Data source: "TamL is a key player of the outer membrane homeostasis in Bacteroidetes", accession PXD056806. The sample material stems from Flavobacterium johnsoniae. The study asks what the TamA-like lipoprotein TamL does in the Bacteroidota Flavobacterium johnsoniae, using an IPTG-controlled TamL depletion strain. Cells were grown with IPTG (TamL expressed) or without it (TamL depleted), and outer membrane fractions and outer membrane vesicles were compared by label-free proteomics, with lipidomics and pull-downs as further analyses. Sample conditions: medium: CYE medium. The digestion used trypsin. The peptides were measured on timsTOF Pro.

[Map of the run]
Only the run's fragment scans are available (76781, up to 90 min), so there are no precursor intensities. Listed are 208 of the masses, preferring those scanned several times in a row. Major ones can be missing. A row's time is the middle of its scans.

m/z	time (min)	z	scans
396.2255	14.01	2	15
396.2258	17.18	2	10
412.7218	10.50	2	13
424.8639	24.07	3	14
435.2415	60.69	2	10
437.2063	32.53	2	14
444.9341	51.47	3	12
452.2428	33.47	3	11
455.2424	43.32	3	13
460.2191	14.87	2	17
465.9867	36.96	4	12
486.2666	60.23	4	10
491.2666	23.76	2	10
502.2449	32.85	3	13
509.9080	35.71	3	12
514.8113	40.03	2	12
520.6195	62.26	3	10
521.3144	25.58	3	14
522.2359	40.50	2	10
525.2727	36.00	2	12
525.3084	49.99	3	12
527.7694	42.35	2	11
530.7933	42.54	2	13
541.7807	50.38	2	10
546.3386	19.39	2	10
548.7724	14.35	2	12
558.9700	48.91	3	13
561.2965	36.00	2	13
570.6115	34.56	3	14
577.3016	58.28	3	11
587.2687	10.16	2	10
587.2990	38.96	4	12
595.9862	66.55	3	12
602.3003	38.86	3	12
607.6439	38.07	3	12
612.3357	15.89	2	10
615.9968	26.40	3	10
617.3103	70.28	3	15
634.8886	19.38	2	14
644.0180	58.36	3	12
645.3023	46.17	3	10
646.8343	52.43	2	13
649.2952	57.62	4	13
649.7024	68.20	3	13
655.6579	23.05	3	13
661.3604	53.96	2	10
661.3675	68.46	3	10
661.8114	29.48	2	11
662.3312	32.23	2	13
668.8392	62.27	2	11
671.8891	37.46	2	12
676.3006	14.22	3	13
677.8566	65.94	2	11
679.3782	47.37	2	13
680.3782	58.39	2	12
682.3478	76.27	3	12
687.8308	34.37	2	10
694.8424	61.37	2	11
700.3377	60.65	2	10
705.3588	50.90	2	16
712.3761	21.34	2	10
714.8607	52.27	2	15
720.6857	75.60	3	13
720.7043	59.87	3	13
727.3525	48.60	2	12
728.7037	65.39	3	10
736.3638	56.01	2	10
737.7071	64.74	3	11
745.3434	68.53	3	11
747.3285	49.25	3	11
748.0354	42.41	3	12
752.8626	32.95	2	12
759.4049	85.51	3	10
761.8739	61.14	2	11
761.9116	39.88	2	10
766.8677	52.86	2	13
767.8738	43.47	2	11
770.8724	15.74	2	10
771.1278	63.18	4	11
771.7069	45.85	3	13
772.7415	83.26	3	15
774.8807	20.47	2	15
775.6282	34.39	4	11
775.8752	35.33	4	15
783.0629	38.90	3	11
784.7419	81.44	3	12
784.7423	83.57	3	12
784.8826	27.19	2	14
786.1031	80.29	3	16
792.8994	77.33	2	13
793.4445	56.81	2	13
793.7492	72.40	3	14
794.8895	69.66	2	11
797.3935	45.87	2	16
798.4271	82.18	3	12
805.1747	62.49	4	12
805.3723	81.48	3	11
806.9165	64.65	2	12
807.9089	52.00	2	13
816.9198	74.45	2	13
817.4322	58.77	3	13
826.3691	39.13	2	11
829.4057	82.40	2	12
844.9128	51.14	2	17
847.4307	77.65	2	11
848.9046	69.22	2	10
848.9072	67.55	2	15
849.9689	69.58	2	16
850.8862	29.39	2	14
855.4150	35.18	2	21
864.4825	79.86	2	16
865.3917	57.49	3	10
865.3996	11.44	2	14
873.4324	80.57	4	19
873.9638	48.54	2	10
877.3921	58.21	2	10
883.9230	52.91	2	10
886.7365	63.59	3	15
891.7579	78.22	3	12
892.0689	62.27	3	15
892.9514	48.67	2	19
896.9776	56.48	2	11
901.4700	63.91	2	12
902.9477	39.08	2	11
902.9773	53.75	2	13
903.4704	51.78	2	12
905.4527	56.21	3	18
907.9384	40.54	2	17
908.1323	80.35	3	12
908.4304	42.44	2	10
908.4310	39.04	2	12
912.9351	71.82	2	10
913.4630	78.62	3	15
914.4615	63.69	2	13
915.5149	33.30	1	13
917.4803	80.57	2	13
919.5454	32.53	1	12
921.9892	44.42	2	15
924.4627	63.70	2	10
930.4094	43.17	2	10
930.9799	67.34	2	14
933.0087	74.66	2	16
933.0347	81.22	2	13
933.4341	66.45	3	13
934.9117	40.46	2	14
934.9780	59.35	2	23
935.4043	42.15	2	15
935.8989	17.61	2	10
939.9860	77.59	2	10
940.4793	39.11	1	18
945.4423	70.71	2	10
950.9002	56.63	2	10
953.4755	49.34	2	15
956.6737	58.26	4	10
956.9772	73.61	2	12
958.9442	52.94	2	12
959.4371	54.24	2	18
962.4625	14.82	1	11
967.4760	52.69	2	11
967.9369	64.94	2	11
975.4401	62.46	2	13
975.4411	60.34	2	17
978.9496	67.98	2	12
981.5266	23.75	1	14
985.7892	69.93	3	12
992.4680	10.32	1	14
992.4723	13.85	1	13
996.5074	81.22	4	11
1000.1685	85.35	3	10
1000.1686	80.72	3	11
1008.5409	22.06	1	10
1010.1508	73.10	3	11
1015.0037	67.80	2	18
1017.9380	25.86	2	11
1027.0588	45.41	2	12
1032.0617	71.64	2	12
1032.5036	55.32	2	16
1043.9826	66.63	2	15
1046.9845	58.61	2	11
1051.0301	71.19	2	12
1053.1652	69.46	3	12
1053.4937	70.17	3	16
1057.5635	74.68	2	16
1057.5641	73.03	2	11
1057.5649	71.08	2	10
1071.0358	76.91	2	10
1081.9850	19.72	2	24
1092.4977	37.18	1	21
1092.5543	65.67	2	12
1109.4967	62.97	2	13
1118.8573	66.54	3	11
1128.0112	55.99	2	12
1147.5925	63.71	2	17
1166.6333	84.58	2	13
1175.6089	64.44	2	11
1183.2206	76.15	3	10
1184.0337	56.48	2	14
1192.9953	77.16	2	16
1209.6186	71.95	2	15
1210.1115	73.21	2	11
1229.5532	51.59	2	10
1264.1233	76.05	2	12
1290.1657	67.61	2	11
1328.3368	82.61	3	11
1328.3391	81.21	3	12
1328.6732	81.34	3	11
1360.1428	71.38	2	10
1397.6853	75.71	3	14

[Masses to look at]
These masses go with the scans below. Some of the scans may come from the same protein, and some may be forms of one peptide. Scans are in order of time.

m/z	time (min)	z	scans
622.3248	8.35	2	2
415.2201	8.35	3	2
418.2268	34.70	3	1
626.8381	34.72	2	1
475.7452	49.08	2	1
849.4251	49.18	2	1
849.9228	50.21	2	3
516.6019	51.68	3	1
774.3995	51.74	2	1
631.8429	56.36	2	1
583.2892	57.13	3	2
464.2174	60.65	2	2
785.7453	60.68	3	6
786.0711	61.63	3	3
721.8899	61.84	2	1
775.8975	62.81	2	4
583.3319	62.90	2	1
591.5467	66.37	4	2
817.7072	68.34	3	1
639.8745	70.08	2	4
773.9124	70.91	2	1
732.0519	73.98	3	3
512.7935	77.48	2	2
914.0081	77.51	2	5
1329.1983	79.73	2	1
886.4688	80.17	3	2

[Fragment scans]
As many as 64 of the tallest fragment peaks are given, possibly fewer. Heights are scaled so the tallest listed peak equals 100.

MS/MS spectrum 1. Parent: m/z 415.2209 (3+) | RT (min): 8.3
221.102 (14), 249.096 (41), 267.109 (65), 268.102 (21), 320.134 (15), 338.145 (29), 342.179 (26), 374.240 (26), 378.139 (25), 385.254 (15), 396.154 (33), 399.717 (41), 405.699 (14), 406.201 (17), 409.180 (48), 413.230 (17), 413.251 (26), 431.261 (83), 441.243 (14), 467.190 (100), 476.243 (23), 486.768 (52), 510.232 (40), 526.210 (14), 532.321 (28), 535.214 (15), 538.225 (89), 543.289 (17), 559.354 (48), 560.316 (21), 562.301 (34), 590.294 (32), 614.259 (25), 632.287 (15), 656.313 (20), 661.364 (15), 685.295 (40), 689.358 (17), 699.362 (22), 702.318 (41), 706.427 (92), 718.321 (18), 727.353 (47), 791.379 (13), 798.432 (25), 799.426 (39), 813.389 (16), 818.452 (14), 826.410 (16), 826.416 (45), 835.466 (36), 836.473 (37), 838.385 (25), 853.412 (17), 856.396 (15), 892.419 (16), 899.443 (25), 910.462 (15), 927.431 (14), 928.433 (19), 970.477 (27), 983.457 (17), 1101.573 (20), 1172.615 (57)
Ion assignments: y4 (374.240), y5 +G (431.261), y6 +K (559.354), y7 +F (706.427), y8 +E (835.466), y9 2+ +H (486.768), y10 +E (1101.573), y11 +A (1172.615), b4 (409.180), b5 +E (538.225), b6 +F (685.295), b7 +K (813.389), b9 +GG (927.431), a5 (510.232), a9 (899.443), AEH-H2O internal (320.134), AEH internal (338.145), EHE-H2O internal (378.139), EHE internal (396.154), AEHE internal (467.190), y8 M+1 (836.473)
Match: AAEHEFKGGAVK
Posterior probability: 99%
Protein: Lipoprotein (SAMN05444388_11834, A0A1M5VLB3)

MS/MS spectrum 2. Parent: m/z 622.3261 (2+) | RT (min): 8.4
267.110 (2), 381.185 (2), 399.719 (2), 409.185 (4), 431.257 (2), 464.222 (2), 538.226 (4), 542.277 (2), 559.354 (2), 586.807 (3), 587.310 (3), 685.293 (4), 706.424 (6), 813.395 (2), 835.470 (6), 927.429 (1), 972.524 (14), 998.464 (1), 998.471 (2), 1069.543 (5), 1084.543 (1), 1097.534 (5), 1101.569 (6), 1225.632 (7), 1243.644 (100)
The same neutral mass as scan 1, at another charge and at about the same time. The peaks in common include that scan's b6, b7, b9, y5, y6, y7, y8 and y10.
Ion assignments: y5 (431.257), y6 +K (559.354), y7 +F (706.424), y8 +E (835.470), y9 +H (972.524), y10 +E (1101.569), y11 2+ +A (586.807), b4 (409.185), b5 +E (538.226), b6 +F (685.293), b7 +K (813.395), b9 +GG (927.429), b9 2+ (464.222), b10 +A (998.471), b11 +V (1097.534), y10-NH3 (1084.543), y10-H2O 2+ (542.277), a4 (381.185), a11 (1069.543), precursor (1243.644), y11 2+ M+1 (587.310)
Match: AAEHEFKGGAVK
Posterior probability: 99%
Protein: Lipoprotein (SAMN05444388_11834, A0A1M5VLB3)

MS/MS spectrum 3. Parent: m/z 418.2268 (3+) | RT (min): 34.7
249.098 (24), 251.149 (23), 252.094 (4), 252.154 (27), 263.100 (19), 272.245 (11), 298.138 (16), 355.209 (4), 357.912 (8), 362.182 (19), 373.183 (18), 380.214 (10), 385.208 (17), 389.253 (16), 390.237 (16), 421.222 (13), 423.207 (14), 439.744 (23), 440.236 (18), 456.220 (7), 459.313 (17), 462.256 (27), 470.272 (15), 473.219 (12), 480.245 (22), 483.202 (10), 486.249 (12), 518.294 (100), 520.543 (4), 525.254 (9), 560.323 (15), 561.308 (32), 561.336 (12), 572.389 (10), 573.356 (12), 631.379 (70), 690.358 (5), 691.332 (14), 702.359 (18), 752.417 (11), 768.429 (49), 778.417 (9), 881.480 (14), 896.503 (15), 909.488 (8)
Ion assignments: y3 +ITR (389.253), y4 +E (518.294), y5 +I (631.379), y6 +H (768.429), y7 +Q (896.503), y7-H2O 2+ (439.744), y7-NH3 2+ (440.236), y9-H2O 2+ (560.323), b8-H2O 2+ (480.245)
Match: DQLQHIEITR
Posterior probability: 50%
Alternative assignments: DQLQHLEITR - 50%
These differ only by I and L, which have the same mass.
Protein: Tryptophan--tRNA ligase (SAMN05444388_108169, A0A1M6PQD6)

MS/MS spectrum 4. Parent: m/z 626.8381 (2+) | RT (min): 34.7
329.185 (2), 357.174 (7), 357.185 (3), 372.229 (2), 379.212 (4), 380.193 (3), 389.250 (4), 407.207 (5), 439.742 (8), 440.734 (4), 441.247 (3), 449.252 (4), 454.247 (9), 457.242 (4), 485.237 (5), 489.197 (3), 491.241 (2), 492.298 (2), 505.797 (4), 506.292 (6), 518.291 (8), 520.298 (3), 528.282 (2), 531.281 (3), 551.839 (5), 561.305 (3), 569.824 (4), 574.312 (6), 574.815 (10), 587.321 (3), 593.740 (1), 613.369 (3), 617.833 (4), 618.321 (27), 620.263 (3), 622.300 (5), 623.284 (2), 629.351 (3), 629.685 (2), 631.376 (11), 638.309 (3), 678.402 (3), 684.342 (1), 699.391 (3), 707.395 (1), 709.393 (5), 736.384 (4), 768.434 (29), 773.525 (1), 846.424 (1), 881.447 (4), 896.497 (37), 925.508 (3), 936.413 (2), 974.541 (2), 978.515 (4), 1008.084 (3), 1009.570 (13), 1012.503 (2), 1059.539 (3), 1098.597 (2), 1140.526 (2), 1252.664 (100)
Ion assignments: y3 +ITR (389.250), y4 +E (518.291), y5 +I (631.376), y6 +H (768.434), y7 +Q (896.497), y8 +L (1009.570), b3 +DQL (357.174), b4 +Q (485.237), b5 +H (622.300), y3-NH3 (372.229), y5-H2O (613.369), y7-H2O 2+ (439.742), b7-H2O (846.424), a3 (329.185), a4 (457.242), precursor-H2O 2+ (617.833), precursor-NH3 2+ (618.321), precursor (1252.664), HIE internal (380.193)
Match: DQLQHIEITR
Posterior probability: 50%
Alternative assignments: DQLQHLEITR - 50%
These differ only by I and L, which have the same mass.
Protein: Tryptophan--tRNA ligase (SAMN05444388_108169, A0A1M6PQD6)

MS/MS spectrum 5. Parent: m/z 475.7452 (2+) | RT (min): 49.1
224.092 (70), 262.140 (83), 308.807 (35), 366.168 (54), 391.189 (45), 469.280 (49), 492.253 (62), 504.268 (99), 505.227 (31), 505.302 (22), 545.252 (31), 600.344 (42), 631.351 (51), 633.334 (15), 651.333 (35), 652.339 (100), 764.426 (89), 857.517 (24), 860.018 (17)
Ion assignments: y2 +DK (262.140), y3 +E (391.189), y4 +I (504.268), y5 +F (651.333), y6 +L (764.426), y5-H2O (633.334), FIED internal (505.227)
Match: DALFIEDK
Posterior probability: 99%
Protein: Lipoprotein (SAMN05444388_11834, A0A1M5VLB3)

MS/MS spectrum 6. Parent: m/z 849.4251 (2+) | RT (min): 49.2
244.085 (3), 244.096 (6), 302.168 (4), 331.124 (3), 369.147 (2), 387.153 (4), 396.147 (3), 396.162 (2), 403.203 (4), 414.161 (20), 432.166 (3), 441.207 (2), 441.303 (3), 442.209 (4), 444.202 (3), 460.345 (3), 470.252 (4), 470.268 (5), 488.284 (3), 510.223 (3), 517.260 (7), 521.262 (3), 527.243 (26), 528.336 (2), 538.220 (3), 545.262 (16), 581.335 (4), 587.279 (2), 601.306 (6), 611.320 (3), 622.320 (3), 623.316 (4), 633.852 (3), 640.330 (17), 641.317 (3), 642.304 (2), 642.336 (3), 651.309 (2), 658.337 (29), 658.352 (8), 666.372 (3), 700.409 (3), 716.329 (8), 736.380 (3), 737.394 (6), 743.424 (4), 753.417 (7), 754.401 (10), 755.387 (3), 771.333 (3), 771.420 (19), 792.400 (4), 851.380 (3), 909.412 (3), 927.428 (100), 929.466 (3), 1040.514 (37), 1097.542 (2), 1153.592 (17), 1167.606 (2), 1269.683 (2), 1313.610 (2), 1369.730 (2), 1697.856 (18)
Ion assignments: y4 (403.203), y6 +PT (601.306), y7 +D (716.329), y9 +PN (927.428), y10 +I (1040.514), y11 +I (1153.592), y12 2+ +I (633.852), y15 2+ +EST (792.400), b2 +NE (244.096), b3 +S (331.124), b4 +T (432.166), b5 +I (545.262), b6 +I (658.337), b7 +I (771.420), b10 +PND (1097.542), y9-H2O (909.412), b4-H2O (414.161), b5-H2O (527.243), b6-H2O (640.330), b6-NH3 (641.317), b7-H2O (753.417), b7-NH3 (754.401), a5 (517.260), a7 (743.424), STI internal (302.168), TIII internal (441.303)
Match: NESTIIIPNDPTNGGR
Posterior probability: 99%
Protein: Lipoprotein (SAMN05444388_11834, A0A1M5VLB3)

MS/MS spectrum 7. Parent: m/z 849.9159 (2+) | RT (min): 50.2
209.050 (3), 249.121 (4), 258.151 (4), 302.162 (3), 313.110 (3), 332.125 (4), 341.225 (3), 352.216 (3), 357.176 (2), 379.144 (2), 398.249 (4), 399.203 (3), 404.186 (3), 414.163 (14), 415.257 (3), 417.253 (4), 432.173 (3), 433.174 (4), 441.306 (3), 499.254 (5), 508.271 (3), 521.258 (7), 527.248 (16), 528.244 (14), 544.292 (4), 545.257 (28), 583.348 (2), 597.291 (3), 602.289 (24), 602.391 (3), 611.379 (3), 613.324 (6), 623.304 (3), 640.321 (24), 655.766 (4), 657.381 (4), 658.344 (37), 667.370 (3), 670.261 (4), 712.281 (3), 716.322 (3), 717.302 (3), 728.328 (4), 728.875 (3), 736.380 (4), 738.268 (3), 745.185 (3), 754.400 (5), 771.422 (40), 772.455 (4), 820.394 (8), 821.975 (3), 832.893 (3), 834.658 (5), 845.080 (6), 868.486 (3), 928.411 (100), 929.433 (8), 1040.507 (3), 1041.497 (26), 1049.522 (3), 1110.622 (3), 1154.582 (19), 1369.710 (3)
Against scan 6, the neutral mass is about 0.98 Da heavier. Recurring here: that scan's b4, b5, b6 and b7. Shifted by that mass: scan 6's y4 to 404.186, y6 to 602.289, y9 to 928.411, y10 to 1041.497, y11 to 1154.582.
Ion assignments: y4 (404.186), y6 +PT (602.289), y9 +PND (928.411), y10 +I (1041.497), y10 2+ (521.258), y11 +I (1154.582), b4 (432.173), b5 +I (545.257), b6 +I (658.344), b7 +I (771.422), b8 +P (868.486), b3-H2O (313.110), b4-H2O (414.163), b5-H2O (527.248), b6-H2O (640.321), b7-NH3 (754.400), STII internal (415.257), TIII internal (441.306)
Match: NESTIIIPNDPTN[+0.9840]GGR
Posterior probability: 75%
Alternative assignments: NESTIIIPNDPTNGGR[+0.9840] - 5%
The doubt is over which residue is modified.
Protein: Lipoprotein (SAMN05444388_11834, A0A1M5VLB3), if the peptide is right

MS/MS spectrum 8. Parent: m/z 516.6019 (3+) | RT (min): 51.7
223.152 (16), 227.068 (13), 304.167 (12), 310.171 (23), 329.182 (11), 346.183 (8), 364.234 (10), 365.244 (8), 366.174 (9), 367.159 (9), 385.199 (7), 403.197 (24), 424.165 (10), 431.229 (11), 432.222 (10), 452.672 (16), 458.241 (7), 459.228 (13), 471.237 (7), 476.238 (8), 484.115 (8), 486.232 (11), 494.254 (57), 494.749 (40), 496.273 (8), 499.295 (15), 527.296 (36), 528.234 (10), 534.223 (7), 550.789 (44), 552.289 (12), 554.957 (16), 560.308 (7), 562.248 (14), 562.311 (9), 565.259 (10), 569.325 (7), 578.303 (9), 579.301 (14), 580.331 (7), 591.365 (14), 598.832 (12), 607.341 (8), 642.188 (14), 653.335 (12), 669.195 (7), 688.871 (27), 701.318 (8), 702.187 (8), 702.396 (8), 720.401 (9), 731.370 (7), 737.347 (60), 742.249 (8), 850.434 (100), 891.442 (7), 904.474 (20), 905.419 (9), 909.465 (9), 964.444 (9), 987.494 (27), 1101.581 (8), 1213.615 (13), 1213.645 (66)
Ion assignments: y2 +YK (310.171), y4 +PS (494.254), y7 +GGE (737.347), y8 +I (850.434), y9 +H (987.494), y10 2+ +L (550.789), y11 +I (1213.645), y11 2+ (607.341), y12 2+ +Y (688.871), ILH internal (364.234), YILH internal (527.296)
Match: GNYILHIGGEPSYK
Posterior probability: 99%
Protein: Candidate alpha-glycosyltransferase Glycosyltransferase family 4 (Fjoh_0340, A5FN35)

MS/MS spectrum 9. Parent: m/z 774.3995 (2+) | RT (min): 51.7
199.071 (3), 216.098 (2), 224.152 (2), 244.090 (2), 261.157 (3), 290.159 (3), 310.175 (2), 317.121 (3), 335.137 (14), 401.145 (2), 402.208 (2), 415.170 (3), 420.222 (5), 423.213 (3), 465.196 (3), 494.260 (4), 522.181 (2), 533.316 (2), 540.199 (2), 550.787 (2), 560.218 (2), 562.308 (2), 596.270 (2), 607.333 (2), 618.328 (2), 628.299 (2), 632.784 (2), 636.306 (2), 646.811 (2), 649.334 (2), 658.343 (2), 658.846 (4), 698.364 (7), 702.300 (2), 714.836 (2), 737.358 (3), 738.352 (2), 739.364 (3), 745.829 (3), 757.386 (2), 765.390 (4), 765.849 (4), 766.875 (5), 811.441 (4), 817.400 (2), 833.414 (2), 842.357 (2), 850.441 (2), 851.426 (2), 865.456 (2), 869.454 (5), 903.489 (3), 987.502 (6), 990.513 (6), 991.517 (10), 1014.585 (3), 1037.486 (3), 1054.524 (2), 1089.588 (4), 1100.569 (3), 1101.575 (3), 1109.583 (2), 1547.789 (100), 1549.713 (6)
Same neutral mass as scan 8, in a different charge state and at about the same time. Shared peaks include scan 8's y2, y4, y7, y8, y9, y10 2+ and y11 2+.
Ion assignments: y2 +YK (310.175), y4 +PS (494.260), y7 +GGE (737.358), y8 +I (850.441), y9 +H (987.502), y10 +L (1100.569), y10 2+ (550.787), y11 2+ +I (607.333), b3 +GNY (335.137), b6 +ILH (698.364), b7 +I (811.441), b10 +GGE (1054.524), y8-NH3 (833.414), b3-H2O (317.121), b8-NH3 (851.426), b10-NH3 (1037.486), precursor-H2O 2+ (765.390), precursor (1547.789), y10 M+1 (1101.575)
Match: GNYILHIGGEPSYK
Posterior probability: 99%
Protein: Candidate alpha-glycosyltransferase Glycosyltransferase family 4 (Fjoh_0340, A5FN35)

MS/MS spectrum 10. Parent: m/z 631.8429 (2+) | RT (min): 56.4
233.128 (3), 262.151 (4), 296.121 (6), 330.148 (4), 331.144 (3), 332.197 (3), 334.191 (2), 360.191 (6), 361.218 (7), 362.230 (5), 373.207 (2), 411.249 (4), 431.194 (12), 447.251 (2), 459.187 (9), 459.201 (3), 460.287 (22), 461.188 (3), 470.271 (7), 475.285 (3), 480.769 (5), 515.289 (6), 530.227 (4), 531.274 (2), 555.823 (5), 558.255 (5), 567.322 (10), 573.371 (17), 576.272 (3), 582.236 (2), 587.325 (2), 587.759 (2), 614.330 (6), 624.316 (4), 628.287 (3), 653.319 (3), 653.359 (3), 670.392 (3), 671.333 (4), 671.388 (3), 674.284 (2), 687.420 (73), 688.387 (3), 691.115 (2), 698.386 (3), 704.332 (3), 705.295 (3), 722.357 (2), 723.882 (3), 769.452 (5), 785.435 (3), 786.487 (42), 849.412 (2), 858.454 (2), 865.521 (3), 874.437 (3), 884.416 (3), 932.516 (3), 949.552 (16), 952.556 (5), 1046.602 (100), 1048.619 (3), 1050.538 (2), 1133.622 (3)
Ion assignments: y2 +SR (262.151), y3 +V (361.218), y4 +V (460.287), y5 +L (573.371), y6 +N (687.420), y7 +V (786.487), y8 +Y (949.552), y8 2+ (475.285), y9 +P (1046.602), y10 +S (1133.622), y10 2+ (567.322), b5 (576.272), y6-NH3 (670.392), y7-NH3 (769.452), y8-NH3 (932.516), y9-NH3 2+ (515.289), b3-H2O (296.121), b4-H2O (459.187), b5-H2O (558.255), PYV internal (360.191), PYVNL internal (587.325)
Match: ESPYVNLVVSR
Posterior probability: 99%
Protein: Lipoprotein (SAMN05444388_11834, A0A1M5VLB3)

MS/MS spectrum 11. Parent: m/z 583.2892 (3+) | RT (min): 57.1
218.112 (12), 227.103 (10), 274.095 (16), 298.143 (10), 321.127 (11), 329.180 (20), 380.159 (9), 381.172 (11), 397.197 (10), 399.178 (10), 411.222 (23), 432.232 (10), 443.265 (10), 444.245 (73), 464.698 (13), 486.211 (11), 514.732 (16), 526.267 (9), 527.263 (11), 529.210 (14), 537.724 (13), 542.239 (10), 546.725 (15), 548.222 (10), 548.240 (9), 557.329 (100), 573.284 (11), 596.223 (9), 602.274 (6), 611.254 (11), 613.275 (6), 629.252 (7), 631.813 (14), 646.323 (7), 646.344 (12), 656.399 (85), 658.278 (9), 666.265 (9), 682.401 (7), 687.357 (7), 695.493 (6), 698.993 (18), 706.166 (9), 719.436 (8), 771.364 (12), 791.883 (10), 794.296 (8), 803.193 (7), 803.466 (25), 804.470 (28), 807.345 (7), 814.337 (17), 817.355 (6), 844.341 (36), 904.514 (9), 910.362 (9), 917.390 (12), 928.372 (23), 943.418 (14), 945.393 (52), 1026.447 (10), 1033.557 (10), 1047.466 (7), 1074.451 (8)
Ion assignments: y4 (444.245), y5 +L (557.329), y6 +V (656.399), y7 +F (803.466), y8 +T (904.514), y9 +E (1033.557), b3 +FNH (399.178), b5 +QM (658.278), b7 +GE (844.341), b8 +T (945.393), y3-H2O (329.180), y14-H2O 2+ (791.883), b5-NH3 2+ (321.127), b9-H2O (1074.451), b9-H2O 2+ (537.724), a8 (917.390), PE internal (227.103), LPEA internal (411.222)
Match: FNHQMGETFVLPEAK
Posterior probability: 50%
Alternative assignments: FNHQMGETFVIPEAK - 50%
These differ only by I and L, which have the same mass.
Protein: Tryptophan--tRNA ligase (SAMN05444388_108169, A0A1M6PQD6)

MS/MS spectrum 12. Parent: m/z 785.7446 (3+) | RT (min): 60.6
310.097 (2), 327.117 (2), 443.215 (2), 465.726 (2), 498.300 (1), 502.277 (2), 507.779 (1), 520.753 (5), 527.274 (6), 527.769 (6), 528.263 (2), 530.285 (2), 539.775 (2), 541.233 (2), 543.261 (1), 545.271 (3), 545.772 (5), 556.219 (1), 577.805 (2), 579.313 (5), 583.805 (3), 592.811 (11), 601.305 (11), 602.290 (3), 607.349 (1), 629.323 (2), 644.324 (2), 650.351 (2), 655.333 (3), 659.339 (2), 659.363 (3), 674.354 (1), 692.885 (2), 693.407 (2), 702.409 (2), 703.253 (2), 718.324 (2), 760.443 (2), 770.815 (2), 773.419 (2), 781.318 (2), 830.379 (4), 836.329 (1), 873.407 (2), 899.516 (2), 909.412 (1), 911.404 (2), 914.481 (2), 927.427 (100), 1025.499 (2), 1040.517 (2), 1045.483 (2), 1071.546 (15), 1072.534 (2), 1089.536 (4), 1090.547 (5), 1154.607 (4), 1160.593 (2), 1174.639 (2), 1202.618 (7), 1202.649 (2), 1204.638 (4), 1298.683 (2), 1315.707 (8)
Relative to scan 6, this peptide measures about 657.38 Da heavier. Shared peaks include scan 6's y6, y9 and y10. Shifted by that mass: scan 6's b4 to 1089.536 (b10 here), b5 to 1202.618 (b11 here), b6 to 1315.707 (b12 here).
Ion assignments: y6 (601.305), y8 +ND (830.379), y9 +P (927.427), y10 +I (1040.517), y10 2+ (520.753), b5 (530.285), b10 (1089.536), b10 2+ (545.271), b11 +I (1202.618), b12 +I (1315.707), y9-H2O (909.412), b10-H2O (1071.546), b10-NH3 (1072.534), b11-H2O 2+ (592.811), b12-NH3 (1298.683), b10 M+1 (1090.547)
Match: SLSELKNESTIIIPNDPTNGGR
Posterior probability: 90%
Protein: Lipoprotein (SAMN05444388_11834, A0A1M5VLB3)

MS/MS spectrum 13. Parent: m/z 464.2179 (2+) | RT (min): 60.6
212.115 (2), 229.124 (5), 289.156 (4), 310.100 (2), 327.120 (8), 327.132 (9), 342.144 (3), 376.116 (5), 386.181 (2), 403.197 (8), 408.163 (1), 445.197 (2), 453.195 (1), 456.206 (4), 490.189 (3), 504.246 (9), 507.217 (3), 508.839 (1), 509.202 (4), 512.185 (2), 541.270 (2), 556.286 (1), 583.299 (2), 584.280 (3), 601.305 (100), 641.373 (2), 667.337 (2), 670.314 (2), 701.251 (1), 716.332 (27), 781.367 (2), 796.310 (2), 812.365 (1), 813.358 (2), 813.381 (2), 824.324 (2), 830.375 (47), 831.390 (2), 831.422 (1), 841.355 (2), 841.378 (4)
Against scan 6, the neutral mass is about 770.41 Da lighter. Shared peaks include that scan's y4, y6 and y7. Shifted by that mass: that scan's b10 to 327.132 (b3 here).
Ion assignments: y3 +GGR (289.156), y4 +N (403.197), y5 +T (504.246), y6 +P (601.305), y7 +D (716.332), y8 +N (830.375), b3 +PND (327.132), y4-NH3 (386.181), y6-H2O (583.299), y6-NH3 (584.280), y8-H2O (812.365), y8-NH3 (813.358), b3-NH3 (310.100), b5-H2O (507.217)
Match: PNDPTNGGR
Posterior probability: 99%
Protein: Lipoprotein (SAMN05444388_11834, A0A1M5VLB3)

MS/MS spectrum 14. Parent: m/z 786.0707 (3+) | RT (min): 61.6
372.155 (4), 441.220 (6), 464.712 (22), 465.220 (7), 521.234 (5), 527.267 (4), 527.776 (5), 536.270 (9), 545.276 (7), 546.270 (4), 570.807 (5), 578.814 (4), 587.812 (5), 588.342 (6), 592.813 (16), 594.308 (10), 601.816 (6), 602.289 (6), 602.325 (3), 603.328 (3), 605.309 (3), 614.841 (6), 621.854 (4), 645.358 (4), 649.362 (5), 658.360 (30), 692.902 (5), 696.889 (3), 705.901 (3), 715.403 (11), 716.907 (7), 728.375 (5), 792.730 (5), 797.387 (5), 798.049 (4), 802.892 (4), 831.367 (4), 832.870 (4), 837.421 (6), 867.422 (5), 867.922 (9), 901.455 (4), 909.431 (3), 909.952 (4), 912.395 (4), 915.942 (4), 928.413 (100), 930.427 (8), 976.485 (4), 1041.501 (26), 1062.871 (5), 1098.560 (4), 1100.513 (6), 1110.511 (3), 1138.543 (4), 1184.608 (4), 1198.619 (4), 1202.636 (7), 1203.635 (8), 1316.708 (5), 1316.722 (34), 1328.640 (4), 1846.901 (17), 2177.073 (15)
Compared with scan 12, the neutral mass is about 0.98 Da heavier. The peaks in common include that scan's b10 2+ and b11. Moved by the same mass: that scan's y6 to 602.289, y8 to 831.367, y9 to 928.413, y10 to 1041.501.
Ion assignments: y6 (602.289), y8 +ND (831.367), y9 +P (928.413), y9 2+ (464.712), y10 +I (1041.501), y14 2+ (728.375), b8 (901.455), b10 2+ +ST (545.276), b11 +I (1202.636), b11 2+ (601.816), b12 2+ +I (658.360), b10-H2O 2+ (536.270), b11-H2O (1184.608), b11-H2O 2+ (592.813), b12-H2O 2+ (649.362), b13-H2O 2+ (705.901), b11 M+1 (1203.635)
Match: SLSELKNESTIIIPNDPTN[+0.9840]GGR
Posterior probability: 80%
Protein: Lipoprotein (SAMN05444388_11834, A0A1M5VLB3), if the peptide is right

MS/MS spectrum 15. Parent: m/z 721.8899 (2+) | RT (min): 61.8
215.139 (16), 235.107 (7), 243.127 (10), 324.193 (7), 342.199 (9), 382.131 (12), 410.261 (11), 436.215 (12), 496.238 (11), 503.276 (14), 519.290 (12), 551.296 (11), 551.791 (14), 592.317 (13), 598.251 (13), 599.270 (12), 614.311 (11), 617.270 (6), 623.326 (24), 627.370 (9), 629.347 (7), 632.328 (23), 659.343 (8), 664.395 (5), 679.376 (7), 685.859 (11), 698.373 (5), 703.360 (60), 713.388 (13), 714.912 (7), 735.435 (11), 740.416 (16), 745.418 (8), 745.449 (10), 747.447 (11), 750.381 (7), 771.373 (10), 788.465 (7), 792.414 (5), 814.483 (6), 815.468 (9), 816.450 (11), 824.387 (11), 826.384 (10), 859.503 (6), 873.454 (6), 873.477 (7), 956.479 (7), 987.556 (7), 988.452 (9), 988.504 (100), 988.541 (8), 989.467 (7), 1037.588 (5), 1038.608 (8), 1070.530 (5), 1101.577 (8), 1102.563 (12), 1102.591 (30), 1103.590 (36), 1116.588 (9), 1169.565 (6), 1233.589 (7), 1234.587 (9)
Ion assignments: y4 (503.276), y5 +E (632.328), y6 +A (703.360), y7 +I (816.450), y8 +G (873.477), y9 +N[+0.9840] (988.504), y10 +L (1101.577), y10 2+ (551.296), b3 +ELV (342.199), b7 (740.416), y5-H2O (614.311), y11-NH3 2+ (592.317), b3-H2O (324.193), a2 (215.139), precursor-NH3 2+ (713.388)
Match: ELVLN[+0.9840]GIAEENIK
Posterior probability: 99%
Protein: Uncharacterized protein (SAMN05444388_104105, A0A1M5MAK4)

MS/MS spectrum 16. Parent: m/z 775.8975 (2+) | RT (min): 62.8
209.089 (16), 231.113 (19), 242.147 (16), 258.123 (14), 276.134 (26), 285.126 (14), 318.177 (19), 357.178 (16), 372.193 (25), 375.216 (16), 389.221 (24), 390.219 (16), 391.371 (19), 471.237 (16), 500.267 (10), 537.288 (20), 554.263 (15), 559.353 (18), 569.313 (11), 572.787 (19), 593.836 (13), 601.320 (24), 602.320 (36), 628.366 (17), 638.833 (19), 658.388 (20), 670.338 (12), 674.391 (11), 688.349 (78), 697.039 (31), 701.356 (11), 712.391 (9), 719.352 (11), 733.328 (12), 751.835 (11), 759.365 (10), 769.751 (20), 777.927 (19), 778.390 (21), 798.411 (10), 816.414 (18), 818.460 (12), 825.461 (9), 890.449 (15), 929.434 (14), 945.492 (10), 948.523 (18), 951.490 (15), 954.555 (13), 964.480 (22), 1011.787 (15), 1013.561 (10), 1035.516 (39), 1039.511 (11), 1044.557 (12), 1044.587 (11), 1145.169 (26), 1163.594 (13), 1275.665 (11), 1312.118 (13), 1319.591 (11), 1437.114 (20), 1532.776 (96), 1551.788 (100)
Ion assignments: y3 +VEK (375.216), y5 +PE (601.320), y6 +S (688.349), y7 +Q (816.414), y11 (1275.665), b2 +QF (276.134), b3 +L (389.221), y6-H2O (670.338), y7-H2O (798.411), y10-H2O 2+ (572.787), b2-H2O (258.123), b3-NH3 (372.193)
Match: QFLQAFQSPEVEK
Posterior probability: 99%
Protein: Lipoprotein (SAMN05444388_11834, A0A1M5VLB3)

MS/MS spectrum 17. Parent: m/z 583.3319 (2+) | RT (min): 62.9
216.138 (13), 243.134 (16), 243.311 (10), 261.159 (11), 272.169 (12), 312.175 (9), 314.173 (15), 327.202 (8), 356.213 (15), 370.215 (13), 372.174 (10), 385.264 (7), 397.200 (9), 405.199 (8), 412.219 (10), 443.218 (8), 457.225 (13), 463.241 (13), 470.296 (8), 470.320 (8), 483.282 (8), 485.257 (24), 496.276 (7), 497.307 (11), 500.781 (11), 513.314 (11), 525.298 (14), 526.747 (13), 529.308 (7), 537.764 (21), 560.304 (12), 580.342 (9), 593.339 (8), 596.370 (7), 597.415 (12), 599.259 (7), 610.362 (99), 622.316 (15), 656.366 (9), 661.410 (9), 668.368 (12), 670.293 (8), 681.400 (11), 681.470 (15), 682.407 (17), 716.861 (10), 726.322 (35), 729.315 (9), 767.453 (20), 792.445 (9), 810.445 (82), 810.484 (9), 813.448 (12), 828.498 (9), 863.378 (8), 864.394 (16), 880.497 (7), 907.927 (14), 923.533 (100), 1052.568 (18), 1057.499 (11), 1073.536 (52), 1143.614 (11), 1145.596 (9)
Ion assignments: y2 +PR (272.169), y4 +QL (513.314), y5 +P (610.362), y6 +A (681.400), y7 +E (810.445), y8 +L (923.533), y9 +E (1052.568), b2 +LE (243.134), b3 +L (356.213), b4 +E (485.257), y4-NH3 (496.276), y5-NH3 (593.339), y7-H2O (792.445), ELE internal (372.174)
Match: LELEAPQLPR
Posterior probability: 99%
Protein: Lipoprotein (SAMN05444388_11834, A0A1M5VLB3)

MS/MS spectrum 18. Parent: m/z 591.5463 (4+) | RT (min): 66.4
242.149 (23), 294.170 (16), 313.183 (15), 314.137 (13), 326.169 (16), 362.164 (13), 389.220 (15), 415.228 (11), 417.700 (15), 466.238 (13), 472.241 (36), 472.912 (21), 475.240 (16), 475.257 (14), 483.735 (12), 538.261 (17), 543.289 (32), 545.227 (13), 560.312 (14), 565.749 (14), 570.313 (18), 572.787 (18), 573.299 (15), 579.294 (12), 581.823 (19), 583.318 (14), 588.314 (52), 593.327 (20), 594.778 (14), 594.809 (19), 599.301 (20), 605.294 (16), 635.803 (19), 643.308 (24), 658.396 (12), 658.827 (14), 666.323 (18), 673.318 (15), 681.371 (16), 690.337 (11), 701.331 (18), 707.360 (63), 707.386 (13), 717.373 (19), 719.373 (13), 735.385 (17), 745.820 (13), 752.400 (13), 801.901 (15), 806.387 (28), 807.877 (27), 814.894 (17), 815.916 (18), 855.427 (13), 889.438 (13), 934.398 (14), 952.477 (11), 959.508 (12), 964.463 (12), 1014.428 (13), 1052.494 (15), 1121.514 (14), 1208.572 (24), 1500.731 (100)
Ion assignments: y8 (959.508), y11 2+ +EVE (658.827), y12 2+ +P (707.360), y13 +S (1500.731), y14 2+ +Q (814.894), b3 +QFL (389.220), b5 +QA (588.314), b6 +F (735.385), y14-NH3 2+ (806.387), b5-H2O (570.313), b6-H2O (717.373), a6 (707.386), SPE internal (314.137), PEV internal (326.169)
Match: QFLQAFQSPEVEKAAEHEFK
Posterior probability: 90%
Protein: Lipoprotein (SAMN05444388_11834, A0A1M5VLB3)

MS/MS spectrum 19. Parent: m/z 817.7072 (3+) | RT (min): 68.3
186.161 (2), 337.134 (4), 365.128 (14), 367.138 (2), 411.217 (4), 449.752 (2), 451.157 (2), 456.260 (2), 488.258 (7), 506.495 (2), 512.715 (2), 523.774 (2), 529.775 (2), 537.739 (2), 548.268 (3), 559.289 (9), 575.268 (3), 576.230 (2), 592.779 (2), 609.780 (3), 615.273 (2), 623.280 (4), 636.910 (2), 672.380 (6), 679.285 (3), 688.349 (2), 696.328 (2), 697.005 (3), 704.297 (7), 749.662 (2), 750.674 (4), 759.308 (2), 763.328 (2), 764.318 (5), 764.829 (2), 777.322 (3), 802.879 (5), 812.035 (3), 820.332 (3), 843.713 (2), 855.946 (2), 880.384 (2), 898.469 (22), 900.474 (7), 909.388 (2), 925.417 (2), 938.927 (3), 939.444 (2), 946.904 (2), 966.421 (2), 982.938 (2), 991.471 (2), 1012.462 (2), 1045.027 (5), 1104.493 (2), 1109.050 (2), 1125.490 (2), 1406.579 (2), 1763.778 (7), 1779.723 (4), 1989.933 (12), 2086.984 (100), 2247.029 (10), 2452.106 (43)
Ion assignments: y5 (488.258), y6 +A (559.289), y7 +I (672.380), y9 +PE (898.469), y16 (1763.778), y17 2+ +L (938.927), y18 +L (1989.933), y19 +P (2086.984), y19 3+ (696.328), y20 +C[+57.0215] (2247.029), b3 +FGC[+57.0215] (365.128), b5 +PL (575.268), b6 +L (688.349), b12 (1406.579), b13 2+ +F (777.322), b15 +PE (1779.723), b16 2+ +I (946.904), a3 (337.134), precursor-NH3 3+ (812.035)
Match: FGC[+57.0215]PLLC[+57.0215]SHSSC[+57.0215]FPEIAGNAAR
Posterior probability: 90%
Protein: Candidate alpha-glycosyltransferase Glycosyltransferase family 4 (Fjoh_0340, A5FN35)

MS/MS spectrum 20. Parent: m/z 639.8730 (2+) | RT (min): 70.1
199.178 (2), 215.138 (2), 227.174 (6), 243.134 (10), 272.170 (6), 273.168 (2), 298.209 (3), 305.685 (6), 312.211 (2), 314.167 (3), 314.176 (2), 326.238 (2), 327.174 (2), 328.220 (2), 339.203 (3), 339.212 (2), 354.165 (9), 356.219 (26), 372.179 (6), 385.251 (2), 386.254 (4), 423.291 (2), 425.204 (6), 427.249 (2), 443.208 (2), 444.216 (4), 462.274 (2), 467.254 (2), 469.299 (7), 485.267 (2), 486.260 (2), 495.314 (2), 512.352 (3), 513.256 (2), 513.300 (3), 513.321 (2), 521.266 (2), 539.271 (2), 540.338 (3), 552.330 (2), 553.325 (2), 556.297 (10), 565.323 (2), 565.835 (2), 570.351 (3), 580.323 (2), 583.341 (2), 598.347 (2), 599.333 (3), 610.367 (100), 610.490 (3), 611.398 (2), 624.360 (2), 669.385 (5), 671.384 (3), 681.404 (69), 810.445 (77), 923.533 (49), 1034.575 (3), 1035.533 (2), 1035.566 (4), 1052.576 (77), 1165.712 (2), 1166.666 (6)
Relative to scan 17, the neutral mass is about 113.08 Da heavier. Shared peaks include that scan's y2, y4, y5, y6, y7, y8 and y9. Moved by the same mass: that scan's b2 to 356.219 (b3 here), b3 to 469.299 (b4 here), b4 to 598.347 (b5 here).
Ion assignments: y2 +PR (272.170), y3 +L (385.251), y4 +Q (513.321), y5 +P (610.367), y5 2+ (305.685), y6 +A (681.404), y7 +E (810.445), y8 +L (923.533), y8 2+ (462.274), y9 +E (1052.576), y10 2+ +L (583.341), b2 +IL (227.174), b3 +E (356.219), b4 +L (469.299), b5 +E (598.347), b6 +A (669.385), y9-H2O (1034.575), y9-NH3 (1035.533), b5-H2O (580.323), a2 (199.178), a3 (328.220), a5 (570.351), LE-CO internal (215.138), LE internal (243.134), PQL internal (339.203), ELE-H2O internal (354.165), ELE internal (372.179)
Match: ILELEAPQLPR
Posterior probability: 99%
Protein: Lipoprotein (SAMN05444388_11834, A0A1M5VLB3)

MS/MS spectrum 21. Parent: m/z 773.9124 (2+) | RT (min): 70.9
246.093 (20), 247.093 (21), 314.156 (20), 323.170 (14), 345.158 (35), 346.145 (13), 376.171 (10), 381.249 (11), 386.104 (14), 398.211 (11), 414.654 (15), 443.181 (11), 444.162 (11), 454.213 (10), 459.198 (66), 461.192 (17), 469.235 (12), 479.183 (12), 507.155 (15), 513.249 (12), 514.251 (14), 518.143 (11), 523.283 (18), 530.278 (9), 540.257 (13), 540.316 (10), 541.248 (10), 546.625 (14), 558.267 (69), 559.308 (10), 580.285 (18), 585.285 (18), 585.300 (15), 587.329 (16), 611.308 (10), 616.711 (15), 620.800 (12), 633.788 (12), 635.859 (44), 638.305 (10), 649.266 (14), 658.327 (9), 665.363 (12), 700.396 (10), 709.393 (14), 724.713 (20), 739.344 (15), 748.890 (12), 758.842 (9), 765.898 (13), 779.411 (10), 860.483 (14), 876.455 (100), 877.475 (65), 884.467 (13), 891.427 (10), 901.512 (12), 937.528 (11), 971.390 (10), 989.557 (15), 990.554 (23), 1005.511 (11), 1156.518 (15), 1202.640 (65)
Ion assignments: y6 (665.363), y7 +N (779.411), y8 +P (876.455), y9 +I (989.557), y11 +NV (1202.640), b2 +NM (246.093), b3 +V (345.158), b4 +N (459.198), b5 +V (558.267), b5-H2O (540.257), b5-NH3 (541.248), a5 (530.278)
Match: NMVNVIPNSIGFNK
Posterior probability: 99%
Protein: Candidate alpha-glycosyltransferase Glycosyltransferase family 4 (Fjoh_0340, A5FN35)

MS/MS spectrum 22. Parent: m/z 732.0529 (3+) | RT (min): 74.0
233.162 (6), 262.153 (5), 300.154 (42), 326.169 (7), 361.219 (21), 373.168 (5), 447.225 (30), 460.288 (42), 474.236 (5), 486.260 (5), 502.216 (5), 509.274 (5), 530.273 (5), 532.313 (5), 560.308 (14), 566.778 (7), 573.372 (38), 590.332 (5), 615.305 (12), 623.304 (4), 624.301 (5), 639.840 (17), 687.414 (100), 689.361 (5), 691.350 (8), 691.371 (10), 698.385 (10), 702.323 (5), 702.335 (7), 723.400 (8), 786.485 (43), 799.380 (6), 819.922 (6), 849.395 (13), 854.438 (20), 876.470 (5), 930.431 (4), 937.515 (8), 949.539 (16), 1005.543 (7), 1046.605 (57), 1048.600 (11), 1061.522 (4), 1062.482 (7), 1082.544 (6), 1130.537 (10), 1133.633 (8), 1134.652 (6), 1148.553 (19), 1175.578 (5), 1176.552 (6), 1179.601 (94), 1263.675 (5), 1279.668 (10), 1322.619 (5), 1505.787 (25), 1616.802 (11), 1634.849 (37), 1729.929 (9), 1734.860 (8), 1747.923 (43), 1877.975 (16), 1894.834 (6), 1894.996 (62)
Against scan 10, the neutral mass is about 931.47 Da heavier. Shared peaks include that scan's y3, y4, y5, y6, y7, y8, y9 and y10.
Ion assignments: y2 +SR (262.153), y3 +V (361.219), y4 +V (460.288), y5 +L (573.372), y6 +N (687.414), y7 +V (786.485), y8 +Y (949.539), y9 +P (1046.605), y10 +S (1133.633), y13 +DKE (1505.787), y14 +E (1634.849), y15 +I (1747.923), y16 +F (1894.996), b3 +DAL (300.154), b4 +F (447.225), b5 +I (560.308), b9 (1061.522), b10 +S (1148.553), b11 2+ +P (623.304), b15 (1734.860), y15-H2O (1729.929), y16-NH3 (1877.975), b10-H2O (1130.537), a5 (532.313), PYVN internal (474.236), IEDK internal (486.260), EDKE internal (502.216)
Match: DALFIEDKESPYVNLVVSR
Posterior probability: 99%
Protein: Lipoprotein (SAMN05444388_11834, A0A1M5VLB3)
Another precursor seems to contribute: LAVPDLYTLTNSR (2+), giving y6 (691.371), y7 (854.438), y9 (1082.544), y10 (1179.601)

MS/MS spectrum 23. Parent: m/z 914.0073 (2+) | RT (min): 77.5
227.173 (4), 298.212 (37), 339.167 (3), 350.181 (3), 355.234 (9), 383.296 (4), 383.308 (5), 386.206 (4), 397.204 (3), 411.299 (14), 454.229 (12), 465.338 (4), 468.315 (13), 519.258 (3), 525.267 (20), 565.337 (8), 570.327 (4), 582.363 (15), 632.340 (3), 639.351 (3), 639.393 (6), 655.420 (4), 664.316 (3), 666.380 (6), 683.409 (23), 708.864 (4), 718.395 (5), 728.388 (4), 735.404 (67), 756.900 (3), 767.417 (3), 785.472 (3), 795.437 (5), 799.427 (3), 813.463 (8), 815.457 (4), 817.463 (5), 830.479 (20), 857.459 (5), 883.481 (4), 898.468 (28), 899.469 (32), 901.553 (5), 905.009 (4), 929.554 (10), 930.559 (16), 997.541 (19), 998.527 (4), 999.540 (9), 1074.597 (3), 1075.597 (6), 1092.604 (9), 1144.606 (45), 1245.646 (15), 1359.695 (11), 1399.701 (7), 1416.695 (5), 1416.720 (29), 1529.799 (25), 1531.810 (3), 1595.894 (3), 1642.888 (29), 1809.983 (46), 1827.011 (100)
Ion assignments: y3 +YSK (397.204), y4 +G (454.229), y5 +A (525.267), y7 +PI (735.404), y8 +Y (898.468), y9 +V (997.541), y10 +F (1144.606), y11 +T (1245.646), y12 +N (1359.695), y13 +G (1416.720), y13 2+ (708.864), y14 +I (1529.799), y15 +I (1642.888), y16 2+ +A (857.459), b3 +LAI (298.212), b4 +I (411.299), b5 +G (468.315), b6 +N (582.363), b7 +T (683.409), b8 +F (830.479), b9 +V (929.554), b10 +Y (1092.604), y13-NH3 (1399.701), y14-NH3 2+ (756.900), b6-NH3 (565.337), b7-NH3 (666.380), b8-NH3 (813.463), b10-H2O (1074.597), b10-NH3 (1075.597), a9 (901.553), precursor-H2O 2+ (905.009), precursor (1827.011), AIIG internal (355.234), IGNT internal (386.206)
Match: LAIIGNTFVYPIAGYSK
Posterior probability: 99%
Protein: Lipoprotein (SAMN05444388_11834, A0A1M5VLB3)

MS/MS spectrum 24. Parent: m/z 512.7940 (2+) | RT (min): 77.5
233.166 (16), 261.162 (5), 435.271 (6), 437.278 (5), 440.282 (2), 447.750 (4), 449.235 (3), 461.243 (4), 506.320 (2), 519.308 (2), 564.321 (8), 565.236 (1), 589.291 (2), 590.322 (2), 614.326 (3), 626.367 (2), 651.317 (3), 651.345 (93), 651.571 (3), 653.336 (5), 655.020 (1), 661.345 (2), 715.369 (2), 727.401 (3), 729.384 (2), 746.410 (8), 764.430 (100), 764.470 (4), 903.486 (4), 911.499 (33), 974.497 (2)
Ion assignments: y3 +LFR (435.271), y5 +SE (651.345), y6 +I (764.430), y7 +F (911.499), b2 +LF (261.162), b5 +ISE (590.322), a2 (233.166)
Match: LFISELFR
Posterior probability: 99%
Protein: Uncharacterized protein (SAMN05444388_104105, A0A1M5MAK4)

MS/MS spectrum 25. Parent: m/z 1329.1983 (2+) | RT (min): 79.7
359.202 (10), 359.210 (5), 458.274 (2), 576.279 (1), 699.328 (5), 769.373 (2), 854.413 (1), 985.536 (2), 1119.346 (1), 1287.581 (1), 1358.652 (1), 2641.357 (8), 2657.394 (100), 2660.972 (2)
Ion assignments: y3 +PSR (359.202), y4 +V (458.274), y10 (985.536), b7 (699.328), precursor (2657.394)
Match: ALDDANVSIAIINNTFASQAGLVPSR
Posterior probability: 60%
Protein: Lipoprotein (SAMN05444388_11834, A0A1M5VLB3), if the peptide is right

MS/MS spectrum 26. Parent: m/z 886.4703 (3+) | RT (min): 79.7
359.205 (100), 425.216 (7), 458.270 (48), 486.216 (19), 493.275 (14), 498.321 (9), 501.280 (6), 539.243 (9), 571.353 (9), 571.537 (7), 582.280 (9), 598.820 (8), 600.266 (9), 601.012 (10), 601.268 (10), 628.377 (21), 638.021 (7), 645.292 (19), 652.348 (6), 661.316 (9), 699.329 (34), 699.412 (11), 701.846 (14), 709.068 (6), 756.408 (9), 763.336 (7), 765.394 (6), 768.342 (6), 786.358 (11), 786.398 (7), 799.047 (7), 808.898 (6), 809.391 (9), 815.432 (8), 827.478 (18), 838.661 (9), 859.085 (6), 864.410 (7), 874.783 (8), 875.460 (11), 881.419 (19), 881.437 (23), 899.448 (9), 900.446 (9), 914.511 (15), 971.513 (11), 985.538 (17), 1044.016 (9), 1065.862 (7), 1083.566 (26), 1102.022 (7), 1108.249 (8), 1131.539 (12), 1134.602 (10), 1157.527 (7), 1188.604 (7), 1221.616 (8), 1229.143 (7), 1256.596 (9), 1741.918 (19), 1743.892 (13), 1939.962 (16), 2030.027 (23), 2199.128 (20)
Ion assignments: y3 +PSR (359.205), y4 +V (458.270), y5 +L (571.353), y6 +G (628.377), y7 +A (699.412), y8 +Q (827.478), y9 +S (914.511), y10 +A (985.538), y10 2+ (493.275), b5 (486.216), b6 +N (600.266), b7 +V (699.329), b8 +S (786.358), b9 +I (899.448), b11 +AI (1083.566), b17 (1743.892), b20 +SQA (2030.027), y17-NH3 (1741.918), y19-NH3 2+ (971.513), b8-H2O (768.342), b9-H2O (881.437), b9 M+1 (900.446)
Match: ALDDANVSIAIINNTFASQAGLVPSR
Posterior probability: 99%
Protein: Lipoprotein (SAMN05444388_11834, A0A1M5VLB3)

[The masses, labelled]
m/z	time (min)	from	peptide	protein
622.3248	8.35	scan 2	AAEHEFKGGAVK	Lipoprotein (A0A1M5VLB3)
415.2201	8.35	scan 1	AAEHEFKGGAVK	Lipoprotein (A0A1M5VLB3)
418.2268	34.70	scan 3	DQLQHIEITR (I or L uncertain)	Tryptophan--tRNA ligase (A0A1M6PQD6)
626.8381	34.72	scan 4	DQLQHIEITR (I or L uncertain)	Tryptophan--tRNA ligase (A0A1M6PQD6)
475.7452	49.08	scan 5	DALFIEDK	Lipoprotein (A0A1M5VLB3)
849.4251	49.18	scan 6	NESTIIIPNDPTNGGR	Lipoprotein (A0A1M5VLB3)
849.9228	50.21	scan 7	NESTIIIPNDPTN[+0.9840]GGR (uncertain)	Lipoprotein (A0A1M5VLB3), if the peptide is right
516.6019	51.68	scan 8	GNYILHIGGEPSYK	Candidate alpha-glycosyltransferase Glycosyltransferase family 4 (A5FN35)
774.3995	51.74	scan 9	GNYILHIGGEPSYK	Candidate alpha-glycosyltransferase Glycosyltransferase family 4 (A5FN35)
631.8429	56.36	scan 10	ESPYVNLVVSR	Lipoprotein (A0A1M5VLB3)
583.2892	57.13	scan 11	FNHQMGETFVLPEAK (I or L uncertain)	Tryptophan--tRNA ligase (A0A1M6PQD6)
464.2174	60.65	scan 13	PNDPTNGGR	Lipoprotein (A0A1M5VLB3)
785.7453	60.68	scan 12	SLSELKNESTIIIPNDPTNGGR	Lipoprotein (A0A1M5VLB3)
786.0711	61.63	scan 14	SLSELKNESTIIIPNDPTN[+0.9840]GGR (uncertain)	Lipoprotein (A0A1M5VLB3), if the peptide is right
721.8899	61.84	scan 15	ELVLN[+0.9840]GIAEENIK	Uncharacterized protein (A0A1M5MAK4)
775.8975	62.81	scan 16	QFLQAFQSPEVEK	Lipoprotein (A0A1M5VLB3)
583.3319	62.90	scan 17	LELEAPQLPR	Lipoprotein (A0A1M5VLB3)
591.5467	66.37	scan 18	QFLQAFQSPEVEKAAEHEFK	Lipoprotein (A0A1M5VLB3)
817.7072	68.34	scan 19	FGC[+57.0215]PLLC[+57.0215]SHSSC[+57.0215]FPEIAGNAAR	Candidate alpha-glycosyltransferase Glycosyltransferase family 4 (A5FN35)
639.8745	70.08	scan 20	ILELEAPQLPR	Lipoprotein (A0A1M5VLB3)
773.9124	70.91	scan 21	NMVNVIPNSIGFNK	Candidate alpha-glycosyltransferase Glycosyltransferase family 4 (A5FN35)
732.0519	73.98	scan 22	DALFIEDKESPYVNLVVSR	Lipoprotein (A0A1M5VLB3)
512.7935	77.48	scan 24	LFISELFR	Uncharacterized protein (A0A1M5MAK4)
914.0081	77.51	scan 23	LAIIGNTFVYPIAGYSK	Lipoprotein (A0A1M5VLB3)
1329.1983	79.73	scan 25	ALDDANVSIAIINNTFASQAGLVPSR (uncertain)	Lipoprotein (A0A1M5VLB3), if the peptide is right
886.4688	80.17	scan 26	ALDDANVSIAIINNTFASQAGLVPSR	Lipoprotein (A0A1M5VLB3)

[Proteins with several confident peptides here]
- Scans 1, 2, 5, 6, 10, 12, 13, 16, 17, 18, 20, 22, 23 and 26: 13 peptides of Lipoprotein (SAMN05444388_11834, A0A1M5VLB3). These scans cover residues 102-118, 122-143, 178-233 and 244-268 of its 270 residues. Scans 7, 14 and 25 may belong here too.
- Scans 3, 4 and 11: 2 peptides of Tryptophan--tRNA ligase (SAMN05444388_108169, A0A1M6PQD6). These scans cover residues 148-157 and 163-177 of its 324 residues.
- Scans 8, 9, 19 and 21: 3 peptides of Candidate alpha-glycosyltransferase Glycosyltransferase family 4 (Fjoh_0340, A5FN35). These scans cover residues 160-173, 186-199 and 288-309 of its 366 residues.
- Scans 15 and 24: 2 peptides of Uncharacterized protein (SAMN05444388_104105, A0A1M5MAK4). These scans cover residues 52-64 and 157-164 of its 170 residues.